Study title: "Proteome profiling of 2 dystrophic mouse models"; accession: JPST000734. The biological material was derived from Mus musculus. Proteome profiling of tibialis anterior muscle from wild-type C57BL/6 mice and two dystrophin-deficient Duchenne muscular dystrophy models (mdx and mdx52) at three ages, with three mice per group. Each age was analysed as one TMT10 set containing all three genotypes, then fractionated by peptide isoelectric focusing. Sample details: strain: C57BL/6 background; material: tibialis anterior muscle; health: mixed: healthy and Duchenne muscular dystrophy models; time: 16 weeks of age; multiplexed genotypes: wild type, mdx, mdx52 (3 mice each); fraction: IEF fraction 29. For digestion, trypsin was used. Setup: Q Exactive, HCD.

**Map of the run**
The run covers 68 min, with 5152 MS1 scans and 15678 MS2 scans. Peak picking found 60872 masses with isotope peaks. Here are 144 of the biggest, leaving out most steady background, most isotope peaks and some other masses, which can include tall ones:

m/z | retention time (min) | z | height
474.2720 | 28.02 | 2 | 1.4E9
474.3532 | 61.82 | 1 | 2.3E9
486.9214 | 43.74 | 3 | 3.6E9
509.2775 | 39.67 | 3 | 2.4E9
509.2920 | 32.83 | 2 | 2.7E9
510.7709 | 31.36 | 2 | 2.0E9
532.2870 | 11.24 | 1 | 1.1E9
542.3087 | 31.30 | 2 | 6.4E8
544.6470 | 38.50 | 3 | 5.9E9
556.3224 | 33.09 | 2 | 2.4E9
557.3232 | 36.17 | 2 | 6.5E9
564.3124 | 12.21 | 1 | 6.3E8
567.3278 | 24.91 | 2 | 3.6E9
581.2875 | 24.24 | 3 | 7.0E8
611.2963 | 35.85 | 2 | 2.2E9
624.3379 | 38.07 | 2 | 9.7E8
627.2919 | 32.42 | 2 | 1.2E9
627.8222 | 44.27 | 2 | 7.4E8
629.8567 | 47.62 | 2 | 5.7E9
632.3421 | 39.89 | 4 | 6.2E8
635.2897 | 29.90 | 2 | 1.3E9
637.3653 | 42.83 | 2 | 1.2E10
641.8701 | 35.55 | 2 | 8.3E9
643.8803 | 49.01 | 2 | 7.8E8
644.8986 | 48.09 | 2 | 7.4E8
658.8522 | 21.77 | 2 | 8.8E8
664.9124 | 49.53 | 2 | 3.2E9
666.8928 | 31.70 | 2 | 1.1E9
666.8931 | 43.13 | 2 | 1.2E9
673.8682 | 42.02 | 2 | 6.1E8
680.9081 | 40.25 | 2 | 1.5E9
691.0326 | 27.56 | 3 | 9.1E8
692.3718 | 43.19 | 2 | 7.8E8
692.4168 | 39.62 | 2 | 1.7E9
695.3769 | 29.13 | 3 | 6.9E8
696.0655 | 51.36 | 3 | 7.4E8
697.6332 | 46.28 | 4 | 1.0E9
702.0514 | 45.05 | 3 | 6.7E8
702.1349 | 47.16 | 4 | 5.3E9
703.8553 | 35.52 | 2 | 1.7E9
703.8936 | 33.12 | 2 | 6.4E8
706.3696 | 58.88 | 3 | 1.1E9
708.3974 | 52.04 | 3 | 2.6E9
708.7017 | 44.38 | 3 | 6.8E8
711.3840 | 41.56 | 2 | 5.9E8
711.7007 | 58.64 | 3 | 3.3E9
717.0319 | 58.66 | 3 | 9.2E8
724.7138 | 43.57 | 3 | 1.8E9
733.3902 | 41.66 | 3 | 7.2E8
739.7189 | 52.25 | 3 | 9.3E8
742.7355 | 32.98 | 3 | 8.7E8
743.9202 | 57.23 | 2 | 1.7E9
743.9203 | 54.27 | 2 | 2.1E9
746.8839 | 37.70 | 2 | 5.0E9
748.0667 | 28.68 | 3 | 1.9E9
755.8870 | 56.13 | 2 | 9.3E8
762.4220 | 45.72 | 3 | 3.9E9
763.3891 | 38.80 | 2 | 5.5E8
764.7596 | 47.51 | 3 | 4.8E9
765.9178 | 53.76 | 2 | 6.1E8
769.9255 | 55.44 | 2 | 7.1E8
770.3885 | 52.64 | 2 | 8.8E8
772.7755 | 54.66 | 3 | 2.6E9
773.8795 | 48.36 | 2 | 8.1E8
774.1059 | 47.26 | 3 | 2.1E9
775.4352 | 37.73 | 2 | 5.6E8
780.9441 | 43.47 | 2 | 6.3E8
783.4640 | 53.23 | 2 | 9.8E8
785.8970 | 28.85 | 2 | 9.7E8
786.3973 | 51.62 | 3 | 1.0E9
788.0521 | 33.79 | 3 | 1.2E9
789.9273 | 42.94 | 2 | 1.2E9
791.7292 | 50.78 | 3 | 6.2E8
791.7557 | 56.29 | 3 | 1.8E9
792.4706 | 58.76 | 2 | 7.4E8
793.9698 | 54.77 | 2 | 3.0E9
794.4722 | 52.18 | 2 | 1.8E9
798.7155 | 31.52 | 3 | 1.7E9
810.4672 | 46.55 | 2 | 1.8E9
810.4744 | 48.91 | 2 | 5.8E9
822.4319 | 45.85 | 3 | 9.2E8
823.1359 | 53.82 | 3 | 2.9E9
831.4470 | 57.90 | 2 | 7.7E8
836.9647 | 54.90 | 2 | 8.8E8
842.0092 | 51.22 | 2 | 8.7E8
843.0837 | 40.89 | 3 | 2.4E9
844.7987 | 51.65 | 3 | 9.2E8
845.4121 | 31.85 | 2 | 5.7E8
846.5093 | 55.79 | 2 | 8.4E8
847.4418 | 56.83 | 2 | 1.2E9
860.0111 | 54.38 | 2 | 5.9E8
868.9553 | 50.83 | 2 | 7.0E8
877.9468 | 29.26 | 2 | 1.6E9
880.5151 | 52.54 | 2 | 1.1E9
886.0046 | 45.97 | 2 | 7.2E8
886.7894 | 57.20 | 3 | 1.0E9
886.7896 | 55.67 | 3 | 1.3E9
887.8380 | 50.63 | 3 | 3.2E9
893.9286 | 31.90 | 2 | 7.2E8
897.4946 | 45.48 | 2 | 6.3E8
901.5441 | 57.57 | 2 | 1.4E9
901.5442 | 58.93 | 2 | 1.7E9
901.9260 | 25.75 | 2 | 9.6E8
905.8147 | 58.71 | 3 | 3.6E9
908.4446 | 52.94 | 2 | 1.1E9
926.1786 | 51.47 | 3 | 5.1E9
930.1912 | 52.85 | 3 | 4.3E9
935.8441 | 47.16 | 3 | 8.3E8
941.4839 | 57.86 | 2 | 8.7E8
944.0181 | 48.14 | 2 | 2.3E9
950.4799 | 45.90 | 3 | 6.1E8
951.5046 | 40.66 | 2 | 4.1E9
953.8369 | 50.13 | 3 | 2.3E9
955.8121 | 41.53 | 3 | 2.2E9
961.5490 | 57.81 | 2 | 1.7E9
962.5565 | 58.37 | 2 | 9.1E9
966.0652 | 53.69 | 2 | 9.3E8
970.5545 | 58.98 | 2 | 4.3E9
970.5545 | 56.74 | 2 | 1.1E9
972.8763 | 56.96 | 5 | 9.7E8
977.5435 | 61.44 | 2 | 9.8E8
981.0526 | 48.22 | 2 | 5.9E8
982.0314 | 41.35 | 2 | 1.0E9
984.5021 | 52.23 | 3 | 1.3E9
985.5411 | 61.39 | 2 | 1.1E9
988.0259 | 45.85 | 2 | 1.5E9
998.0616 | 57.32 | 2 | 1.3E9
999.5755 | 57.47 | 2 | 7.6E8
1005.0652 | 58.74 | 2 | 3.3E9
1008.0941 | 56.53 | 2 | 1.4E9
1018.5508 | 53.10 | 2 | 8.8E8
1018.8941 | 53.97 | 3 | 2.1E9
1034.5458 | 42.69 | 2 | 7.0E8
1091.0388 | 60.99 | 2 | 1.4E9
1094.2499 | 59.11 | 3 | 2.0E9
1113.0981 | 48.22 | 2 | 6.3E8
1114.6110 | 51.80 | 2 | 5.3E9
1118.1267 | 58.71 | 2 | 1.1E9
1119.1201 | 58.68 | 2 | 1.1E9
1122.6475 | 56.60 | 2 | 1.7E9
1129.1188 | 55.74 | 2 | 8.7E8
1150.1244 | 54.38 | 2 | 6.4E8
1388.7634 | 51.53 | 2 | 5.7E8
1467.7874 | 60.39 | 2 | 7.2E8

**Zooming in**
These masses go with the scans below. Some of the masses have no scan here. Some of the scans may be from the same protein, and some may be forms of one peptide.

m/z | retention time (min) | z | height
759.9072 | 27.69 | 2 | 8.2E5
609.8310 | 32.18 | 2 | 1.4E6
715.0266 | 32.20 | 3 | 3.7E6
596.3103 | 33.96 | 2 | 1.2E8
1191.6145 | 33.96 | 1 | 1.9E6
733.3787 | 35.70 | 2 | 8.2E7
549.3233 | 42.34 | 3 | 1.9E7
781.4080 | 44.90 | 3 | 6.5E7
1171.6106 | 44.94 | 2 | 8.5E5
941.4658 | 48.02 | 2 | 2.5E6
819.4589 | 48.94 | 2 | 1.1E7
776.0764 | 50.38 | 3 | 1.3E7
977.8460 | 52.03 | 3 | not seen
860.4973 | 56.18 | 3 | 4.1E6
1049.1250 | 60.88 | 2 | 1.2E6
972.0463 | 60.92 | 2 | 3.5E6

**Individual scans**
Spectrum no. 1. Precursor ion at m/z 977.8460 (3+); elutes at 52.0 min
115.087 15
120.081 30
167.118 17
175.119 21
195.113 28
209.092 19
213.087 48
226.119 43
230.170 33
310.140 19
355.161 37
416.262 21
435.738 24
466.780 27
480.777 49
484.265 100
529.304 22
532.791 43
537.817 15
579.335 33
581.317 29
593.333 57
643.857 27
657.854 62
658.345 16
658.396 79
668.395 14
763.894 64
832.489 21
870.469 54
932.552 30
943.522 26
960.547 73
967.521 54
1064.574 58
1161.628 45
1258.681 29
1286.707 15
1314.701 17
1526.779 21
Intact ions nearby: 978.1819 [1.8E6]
Shortlist:
1. (tmt)-VREAFQPQEPDFPPPPPDLEQLR (confidence 0.99)
Source protein: Vinculin (Vcl, Q64727)
Assigned peaks: y(8)++ at 484.265, b(6)+ at 960.547, b(11)++ at 763.894, b(9)++ at 657.854, y(9)+ at 1064.574, b(8)++ at 593.333, y(8)+ at 967.521, y(7)+ at 870.469, b(6)++ at 480.777, int(PD) at 213.087, y(10)+ at 1161.628, int(QP) at 226.119, y(9)++ at 532.791, int(PQE) at 355.161, intact tag at 230.170, a(6)+ at 932.552, F immonium at 120.081, y(11)+ at 1258.681, y(10)++ at 581.317, int(PP) at 195.113, b(6)-NH3+ at 943.522, y(7)++ at 435.738, b(7)++ at 529.304, b(11)+ at 1526.779, b(5)+ at 832.489, y(3)+ at 416.262, y(1)+ at 175.119, int(PPD) at 310.140, b(9)+ at 1314.701, int(PP-CO) at 167.118, a(9)+ at 1286.707, b(4)-NH3+ at 668.395

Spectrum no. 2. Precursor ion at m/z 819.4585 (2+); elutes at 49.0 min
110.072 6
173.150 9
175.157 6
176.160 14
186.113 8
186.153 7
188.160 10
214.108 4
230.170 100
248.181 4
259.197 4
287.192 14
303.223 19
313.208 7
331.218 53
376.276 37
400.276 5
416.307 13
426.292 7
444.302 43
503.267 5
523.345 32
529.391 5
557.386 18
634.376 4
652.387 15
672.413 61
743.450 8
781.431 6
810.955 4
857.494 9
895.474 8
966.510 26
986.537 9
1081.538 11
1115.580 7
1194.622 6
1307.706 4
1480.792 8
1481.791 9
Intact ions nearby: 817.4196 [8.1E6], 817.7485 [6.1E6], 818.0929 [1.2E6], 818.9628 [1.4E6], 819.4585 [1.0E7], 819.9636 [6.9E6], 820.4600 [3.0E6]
Shortlist:
1. (tmt)-TLLDANEEFK(tmt) (confidence 0.99)
Source protein: Vesicle transport protein SEC20 (Bnip1, Q6QD59)
Assigned peaks: intact tag at 230.170, b(4)+ at 672.413, b(1)+ at 331.218, b(2)+ at 444.302, y(1)+ at 376.276, y(2)+ at 523.345, y(6)+ at 966.510, a(1)+ at 303.223, b(3)+ at 557.386, y(3)+ at 652.387, a(2)+ at 416.307, y(7)+ at 1081.538, b(6)+ at 857.494, b(7)+ at 986.537, b(5)+ at 743.450, y(5)+ at 895.474, b(2)-H2O+ at 426.292, b(8)+ at 1115.580, y(8)+ at 1194.622, y(4)+ at 781.431, a(3)+ at 529.391, y(9)+ at 1307.706, y(3)-H2O+ at 634.376, parent-NH3++ at 810.955

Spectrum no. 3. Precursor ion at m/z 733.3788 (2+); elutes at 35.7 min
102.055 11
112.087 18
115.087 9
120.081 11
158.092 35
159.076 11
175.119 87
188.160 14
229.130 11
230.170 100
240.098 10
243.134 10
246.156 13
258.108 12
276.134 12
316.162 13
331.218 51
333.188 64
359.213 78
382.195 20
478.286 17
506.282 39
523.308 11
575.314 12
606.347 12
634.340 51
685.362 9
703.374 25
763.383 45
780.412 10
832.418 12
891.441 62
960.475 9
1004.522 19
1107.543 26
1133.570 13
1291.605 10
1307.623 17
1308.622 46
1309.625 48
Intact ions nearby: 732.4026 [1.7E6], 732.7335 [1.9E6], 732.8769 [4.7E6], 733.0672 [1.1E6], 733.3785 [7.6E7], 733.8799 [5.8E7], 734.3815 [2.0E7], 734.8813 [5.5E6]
Shortlist:
1. (tmt)-EFQEQLESAR (confidence 0.99)
Source protein: Methylcrotonoyl-CoA carboxylase subunit alpha, mitochondrial (Mccc1, Q99MR8)
Assigned peaks: intact tag at 230.170, y(1)+ at 175.119, b(1)+ at 359.213, y(3)+ at 333.188, b(5)+ at 891.441, a(1)+ at 331.218, b(3)+ at 634.340, b(4)+ at 763.383, b(2)+ at 506.282, y(1)-NH3+ at 158.092, y(9)+ at 1107.543, y(6)+ at 703.374, b(6)+ at 1004.522, R-NH3 immonium at 112.087, a(2)+ at 478.286, y(3)-NH3+ at 316.162, y(2)+ at 246.156, b(7)+ at 1133.570, int(QE) at 258.108, int(FQ) at 276.134, y(7)+ at 832.418, a(3)+ at 606.347, y(5)+ at 575.314, F immonium at 120.081, int(SA) at 159.076, y(2)-NH3+ at 229.130, E immonium at 102.055, int(LE) at 243.134, int(QE-H2O) at 240.098, y(6)-H2O+ at 685.362, y(8)+ at 960.475

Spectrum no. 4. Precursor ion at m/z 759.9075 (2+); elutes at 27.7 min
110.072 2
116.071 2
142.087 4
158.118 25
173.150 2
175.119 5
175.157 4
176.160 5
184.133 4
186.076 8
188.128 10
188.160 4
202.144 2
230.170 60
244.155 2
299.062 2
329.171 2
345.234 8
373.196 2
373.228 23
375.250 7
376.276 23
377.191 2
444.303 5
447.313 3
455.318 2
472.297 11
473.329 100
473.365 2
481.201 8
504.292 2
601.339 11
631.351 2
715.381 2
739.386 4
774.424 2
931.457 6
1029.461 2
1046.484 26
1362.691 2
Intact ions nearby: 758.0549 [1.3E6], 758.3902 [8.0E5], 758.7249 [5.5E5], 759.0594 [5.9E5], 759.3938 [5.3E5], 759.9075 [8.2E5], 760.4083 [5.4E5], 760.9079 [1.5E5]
Shortlist:
1. (tmt)-E(me)VENSEDPK(tmt) (confidence 0.90)
Source protein: Vinculin (Vcl, Q64727)
Assigned peaks: y(2)+ at 473.329, intact tag at 230.170, b(7)+ at 1046.484, b(1)+ at 373.228, y(1)+ at 376.276, b(3)+ at 601.339, b(2)+ at 472.297, a(1)+ at 345.234, b(6)+ at 931.457, a(2)+ at 444.303, y(2)-H2O+ at 455.318, b(7)-NH3+ at 1029.461, b(4)+ at 715.381

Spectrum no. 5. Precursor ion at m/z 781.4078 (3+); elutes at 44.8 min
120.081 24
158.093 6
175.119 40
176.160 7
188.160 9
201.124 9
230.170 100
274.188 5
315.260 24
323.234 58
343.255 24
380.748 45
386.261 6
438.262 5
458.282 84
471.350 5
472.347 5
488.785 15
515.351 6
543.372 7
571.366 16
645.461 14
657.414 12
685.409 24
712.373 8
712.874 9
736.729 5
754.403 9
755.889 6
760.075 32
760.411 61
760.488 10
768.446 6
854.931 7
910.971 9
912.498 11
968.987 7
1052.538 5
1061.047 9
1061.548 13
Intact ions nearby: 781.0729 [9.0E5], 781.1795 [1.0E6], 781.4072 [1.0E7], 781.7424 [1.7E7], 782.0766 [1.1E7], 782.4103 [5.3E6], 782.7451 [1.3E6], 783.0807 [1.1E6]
Shortlist:
1. (tmt)-IDINM(ox)SGFNETDDLK(tmt)R (confidence 0.99)
Source protein: Plastin-3 (Pls3, Q99K51)
Assigned peaks: intact tag at 230.170, b(2)+ at 458.282, parent-CH4SO+++ 13C at 760.411, y(3)++ at 323.234, y(4)++ at 380.748, y(1)+ at 175.119, parent-CH4SO+++ at 760.075, b(4)+ at 685.409, b(1)+ at 343.255, a(1)+ at 315.260, F immonium at 120.081, b(3)+ at 571.366, y(6)++ at 488.785, y(3)+ at 645.461, a(4)+ at 657.414, b(7)-CH4SO+ at 912.498, y(4)+ at 760.488, y(10)++ 13C at 712.874, y(10)++ at 712.373, a(3)+ at 543.372, b(5)-CH4SO+ at 768.446, y(2)-NH3+ at 515.351, y(1)-NH3+ at 158.093, y(11)++ at 755.889, int(LK(tmt)) at 471.350, y(5)++ at 438.262

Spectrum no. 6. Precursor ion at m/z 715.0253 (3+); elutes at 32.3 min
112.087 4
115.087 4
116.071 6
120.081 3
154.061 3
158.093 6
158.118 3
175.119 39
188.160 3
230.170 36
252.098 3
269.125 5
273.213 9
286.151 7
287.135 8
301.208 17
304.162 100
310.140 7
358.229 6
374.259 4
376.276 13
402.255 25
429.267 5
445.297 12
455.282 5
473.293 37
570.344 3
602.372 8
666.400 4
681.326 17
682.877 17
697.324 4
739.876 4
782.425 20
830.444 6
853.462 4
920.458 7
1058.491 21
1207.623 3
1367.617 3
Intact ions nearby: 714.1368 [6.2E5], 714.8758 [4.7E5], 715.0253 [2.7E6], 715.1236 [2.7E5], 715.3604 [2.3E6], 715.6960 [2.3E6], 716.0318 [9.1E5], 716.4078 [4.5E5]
Shortlist:
1. (tmt)-ATAPPDAPNREEVFDER (confidence 0.99)
Source protein: Vinculin (Vcl, Q64727)
Assigned peaks: y(2)+ at 304.162, y(1)+ at 175.119, b(3)+ at 473.293, intact tag at 230.170, b(2)+ at 402.255, b(6)+ at 782.425, y(11)++ at 681.326, b(1)+ at 301.208, a(3)+ at 445.297, a(1)+ at 273.213, y(2)-NH3+ at 287.135, int(PPD) at 310.140, y(2)-H2O+ at 286.151, b(15)++ at 920.458, y(1)-NH3+ at 158.093, b(3)-H2O+ at 455.282, R-NH3 immonium at 112.087, b(7)+ at 853.462, b(12)++ at 739.876, a(2)+ at 374.259, F immonium at 120.081, b(4)+ at 570.344

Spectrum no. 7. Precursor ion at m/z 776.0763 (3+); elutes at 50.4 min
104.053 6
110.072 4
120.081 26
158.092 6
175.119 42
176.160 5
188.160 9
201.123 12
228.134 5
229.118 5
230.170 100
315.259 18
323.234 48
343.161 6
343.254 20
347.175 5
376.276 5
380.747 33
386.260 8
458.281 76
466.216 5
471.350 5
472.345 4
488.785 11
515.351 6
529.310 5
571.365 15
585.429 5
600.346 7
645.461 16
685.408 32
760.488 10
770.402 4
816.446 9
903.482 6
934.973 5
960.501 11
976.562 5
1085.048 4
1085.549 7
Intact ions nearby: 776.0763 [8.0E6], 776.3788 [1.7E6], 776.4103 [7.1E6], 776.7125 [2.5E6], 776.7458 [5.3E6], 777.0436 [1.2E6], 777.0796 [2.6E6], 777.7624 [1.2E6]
Relative to scan 5, the neutral mass is about 15.99 Da lighter. The peaks in common include scan 5's b(3)+, b(4)+, y(1)+, y(3)+, y(3)++, y(4)+, y(4)++ and y(6)++.
Shortlist:
1. (tmt)-IDINMSGFNETDDLK(tmt)R (confidence 0.99)
Source protein: Plastin-3 (Pls3, Q99K51)
Assigned peaks: intact tag at 230.170, b(2)+ at 458.281, y(3)++ at 323.234, y(1)+ at 175.119, y(4)++ at 380.747, b(4)+ at 685.408, F immonium at 120.081, b(1)+ at 343.254, a(1)+ at 315.259, y(3)+ at 645.461, b(3)+ at 571.365, int(DI-CO) at 201.123, y(6)++ at 488.785, b(7)+ at 960.501, y(4)+ at 760.488, b(5)+ at 816.446, b(6)+ at 903.482, M immonium at 104.053, y(2)-NH3+ at 515.351, int(DIN) at 343.161, y(1)-NH3+ at 158.092, int(DI) at 229.118, y(6)+ at 976.562, int(LK(tmt)) at 471.350, y(14)++ at 934.973, int(IN) at 228.134, parent-NH3+++ at 770.402

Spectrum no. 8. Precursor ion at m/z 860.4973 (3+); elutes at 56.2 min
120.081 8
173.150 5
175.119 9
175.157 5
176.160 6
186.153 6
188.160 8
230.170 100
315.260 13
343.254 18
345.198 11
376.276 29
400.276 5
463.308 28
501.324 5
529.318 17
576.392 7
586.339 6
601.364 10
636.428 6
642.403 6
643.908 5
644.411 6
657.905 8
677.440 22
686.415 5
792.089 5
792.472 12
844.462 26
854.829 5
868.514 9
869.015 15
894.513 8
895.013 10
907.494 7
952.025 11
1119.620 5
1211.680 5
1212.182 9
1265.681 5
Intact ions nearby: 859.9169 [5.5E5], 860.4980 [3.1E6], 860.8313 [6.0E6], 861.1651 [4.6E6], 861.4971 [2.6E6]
Shortlist:
1. (tmt)-LGELSDK(tmt)IGSTIDDTISK(tmt) (confidence 0.99)
Source protein: Clathrin interactor 1 (Clint1, Q99KN9)
Assigned peaks: intact tag at 230.170, y(1)+ at 376.276, y(2)+ at 463.308, b(6)+ at 844.462, y(4)+ at 677.440, b(1)+ at 343.254, b(3)+ at 529.318, y(12)++ 13C at 869.015, a(1)+ at 315.260, y(5)+ at 792.472, b(14)++ at 952.025, b(13)++ 13C at 895.013, b(7)++ at 601.364, y(12)++ at 868.514, b(13)++ at 894.513, b(8)++ at 657.905, y(6)+ at 907.494, y(3)+ at 576.392, b(4)+ at 642.403, b(9)++ at 686.415, y(10)+ at 1265.681, b(2)+ at 400.276, a(3)+ at 501.324, parent-NH3+++ at 854.829

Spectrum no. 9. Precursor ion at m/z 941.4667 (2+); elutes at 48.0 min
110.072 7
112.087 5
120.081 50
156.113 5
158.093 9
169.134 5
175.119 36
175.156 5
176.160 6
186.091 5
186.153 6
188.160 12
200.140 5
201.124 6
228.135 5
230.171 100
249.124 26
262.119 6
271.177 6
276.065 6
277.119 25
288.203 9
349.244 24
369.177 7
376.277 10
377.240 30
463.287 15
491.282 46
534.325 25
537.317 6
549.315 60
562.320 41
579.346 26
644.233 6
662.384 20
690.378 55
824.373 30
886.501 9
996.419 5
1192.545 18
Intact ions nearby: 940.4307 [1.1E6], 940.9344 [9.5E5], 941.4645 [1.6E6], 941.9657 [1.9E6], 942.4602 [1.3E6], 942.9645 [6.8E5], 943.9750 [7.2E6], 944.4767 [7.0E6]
Shortlist:
1. (tmt)-FNAQPVGDC(cam)DFNIR (confidence 0.90)
Source protein: mRNA-capping enzyme (Rngtt, O55236)
Assigned peaks: intact tag at 230.171, y(4)+ at 549.315, b(4)+ at 690.378, F immonium at 120.081, b(2)+ at 491.282, b(3)+ at 562.320, y(1)+ at 175.119, y(6)+ at 824.373, b(1)+ at 377.240, a(3)+ at 534.325, a(1)+ at 349.244, a(4)+ at 662.384, y(10)+ at 1192.545, a(2)+ at 463.287, y(1)-NH3+ at 158.093, y(2)+ at 288.203, b(6)+ at 886.501, int(PVGD) at 369.177, int(DC(cam)) at 276.065, int(FN) at 262.119, int(PVGDC(cam)D) at 644.233, y(2)-NH3+ at 271.177, y(8)+ at 996.419, int(NI-CO) at 200.140, R-NH3 immonium at 112.087, int(NI) at 228.135

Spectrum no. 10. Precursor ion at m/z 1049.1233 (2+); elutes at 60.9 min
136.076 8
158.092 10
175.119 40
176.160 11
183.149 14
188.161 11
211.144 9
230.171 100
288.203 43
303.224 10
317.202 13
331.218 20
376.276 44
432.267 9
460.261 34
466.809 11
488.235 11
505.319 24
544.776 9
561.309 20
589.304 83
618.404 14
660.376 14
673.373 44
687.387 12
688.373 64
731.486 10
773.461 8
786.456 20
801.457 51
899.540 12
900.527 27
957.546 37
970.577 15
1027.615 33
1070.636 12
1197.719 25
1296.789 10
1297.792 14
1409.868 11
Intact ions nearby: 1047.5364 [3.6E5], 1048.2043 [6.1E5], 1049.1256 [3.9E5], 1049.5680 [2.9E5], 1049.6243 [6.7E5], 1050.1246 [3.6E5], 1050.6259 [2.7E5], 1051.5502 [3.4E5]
Shortlist:
1. (tmt)-TEEVLVGLPLSSIIEIR (confidence 0.99)
Source protein: Synaptosomal-associated protein 47 (Snap47, Q8R570)
Assigned peaks: intact tag at 230.171, b(3)+ at 589.304, b(4)+ at 688.373, b(5)+ at 801.457, y(2)+ at 288.203, y(1)+ at 175.119, b(7)+ at 957.546, b(2)+ at 460.261, y(9)+ at 1027.615, b(6)+ at 900.527, y(11)+ at 1197.719, a(3)+ at 561.309, b(1)+ at 331.218, a(4)+ at 660.376, int(LP-CO) at 183.149, y(12)+ 13C at 1297.792, b(8)+ at 1070.636, y(13)+ at 1409.868, y(12)+ at 1296.789, a(1)+ at 303.224, y(1)-NH3+ at 158.092, int(LP) at 211.144, a(2)+ at 432.267, a(5)+ at 773.461

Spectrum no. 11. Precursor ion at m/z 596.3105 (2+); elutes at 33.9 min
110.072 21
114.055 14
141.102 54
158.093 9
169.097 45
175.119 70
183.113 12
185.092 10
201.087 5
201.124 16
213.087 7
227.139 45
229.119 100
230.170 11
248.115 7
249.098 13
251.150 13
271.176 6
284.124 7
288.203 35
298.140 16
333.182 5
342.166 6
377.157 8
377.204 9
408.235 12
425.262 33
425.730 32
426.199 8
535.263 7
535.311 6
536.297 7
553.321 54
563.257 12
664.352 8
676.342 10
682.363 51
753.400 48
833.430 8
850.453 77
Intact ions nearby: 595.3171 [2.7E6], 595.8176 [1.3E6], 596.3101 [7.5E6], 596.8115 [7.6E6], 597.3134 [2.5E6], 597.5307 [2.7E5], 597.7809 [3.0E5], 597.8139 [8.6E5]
Shortlist:
1. (ac)-ALDPAEQHLR (confidence 0.99)
Source protein: COX assembly mitochondrial protein homolog (Cmc1, Q9CPZ8)
Assigned peaks: int(LD) at 229.119, y(7)+ at 850.453, y(1)+ at 175.119, int(PA-CO) at 141.102, y(4)+ at 553.321, y(5)+ at 682.363, y(6)+ at 753.400, int(PA) at 169.097, b(2)+ at 227.139, y(2)+ at 288.203, y(3)+ at 425.262, y(7)++ at 425.730, H immonium at 110.072, int(PAE) at 298.140, int(LD-CO) at 201.124, b(1)+ at 114.055, int(HL) at 251.150, int(PAEQH) at 563.257, y(3)-NH3+ at 408.235, int(DP-CO) at 185.092, int(PAEQHL) at 676.342, y(6)++ at 377.204, y(1)-NH3+ at 158.093, int(PAEQ) at 426.199, y(7)-NH3+ at 833.430, y(5)-H2O+ at 664.352, int(DPA) at 284.124, int(DP) at 213.087, y(4)-NH3+ at 536.297, y(4)-H2O+ at 535.311, b(3)+ at 342.166, y(2)-NH3+ at 271.176, int(AE) at 201.087

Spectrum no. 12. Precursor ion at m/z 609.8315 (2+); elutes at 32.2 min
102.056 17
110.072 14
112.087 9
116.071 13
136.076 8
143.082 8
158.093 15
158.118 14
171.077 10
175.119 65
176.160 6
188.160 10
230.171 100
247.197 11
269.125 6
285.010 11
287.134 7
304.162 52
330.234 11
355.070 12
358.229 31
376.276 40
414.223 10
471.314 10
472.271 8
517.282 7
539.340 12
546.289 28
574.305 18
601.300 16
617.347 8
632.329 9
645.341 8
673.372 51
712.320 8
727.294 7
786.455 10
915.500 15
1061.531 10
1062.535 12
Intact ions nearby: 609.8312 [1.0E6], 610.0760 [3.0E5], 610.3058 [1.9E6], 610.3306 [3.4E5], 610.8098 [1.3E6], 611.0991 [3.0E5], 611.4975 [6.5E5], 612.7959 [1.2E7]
Shortlist:
1. (tmt)-QLSDIEER (confidence 0.99)
Source protein: Neurofilament medium polypeptide (Nefm, P08553)
Assigned peaks: intact tag at 230.171, y(1)+ at 175.119, y(2)+ at 304.162, b(4)+ at 673.372, b(1)+ at 358.229, y(4)+ at 546.289, E immonium at 102.056, b(6)+ at 915.500, y(1)-NH3+ at 158.093, a(1)+ at 330.234, b(2)+ at 471.314, b(5)+ at 786.455, R-NH3 immonium at 112.087, y(2)-NH3+ at 287.134

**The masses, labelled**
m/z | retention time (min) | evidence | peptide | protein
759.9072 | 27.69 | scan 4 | (tmt)-E(me)VENSEDPK(tmt) | Vcl
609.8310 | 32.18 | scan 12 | (tmt)-QLSDIEER | Nefm
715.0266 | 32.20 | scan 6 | (tmt)-ATAPPDAPNREEVFDER | Vcl
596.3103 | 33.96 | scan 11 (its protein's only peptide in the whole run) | (ac)-ALDPAEQHLR | Cmc1 (rests on one peptide)
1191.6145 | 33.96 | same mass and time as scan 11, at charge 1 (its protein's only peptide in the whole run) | (ac)-ALDPAEQHLR | Cmc1 (rests on one peptide)
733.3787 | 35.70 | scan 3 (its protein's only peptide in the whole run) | (tmt)-EFQEQLESAR | Mccc1 (rests on one peptide)
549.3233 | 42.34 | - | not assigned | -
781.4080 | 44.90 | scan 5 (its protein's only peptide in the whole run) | (tmt)-IDINM(ox)SGFNETDDLK(tmt)R | Pls3 (rests on one peptide)
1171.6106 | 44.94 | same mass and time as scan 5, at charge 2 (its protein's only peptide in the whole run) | (tmt)-IDINM(ox)SGFNETDDLK(tmt)R | Pls3 (rests on one peptide)
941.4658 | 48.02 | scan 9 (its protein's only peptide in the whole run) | (tmt)-FNAQPVGDC(cam)DFNIR | Rngtt (rests on one peptide)
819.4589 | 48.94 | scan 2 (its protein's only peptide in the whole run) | (tmt)-TLLDANEEFK(tmt) | Bnip1 (rests on one peptide)
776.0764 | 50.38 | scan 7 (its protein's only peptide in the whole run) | (tmt)-IDINMSGFNETDDLK(tmt)R | Pls3 (rests on one peptide)
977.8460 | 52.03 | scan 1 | (tmt)-VREAFQPQEPDFPPPPPDLEQLR | Vcl
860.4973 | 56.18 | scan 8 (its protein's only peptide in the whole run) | (tmt)-LGELSDK(tmt)IGSTIDDTISK(tmt) | Clint1 (rests on one peptide)
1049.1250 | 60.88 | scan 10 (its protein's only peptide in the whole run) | (tmt)-TEEVLVGLPLSSIIEIR | Snap47 (rests on one peptide)
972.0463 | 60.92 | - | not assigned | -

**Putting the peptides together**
- Scans 1, 4 and 6: 3 peptides of Vinculin (Vcl, Q64727). These scans cover residues 613-629, 770-778 and 831-853 of its 1066 residues.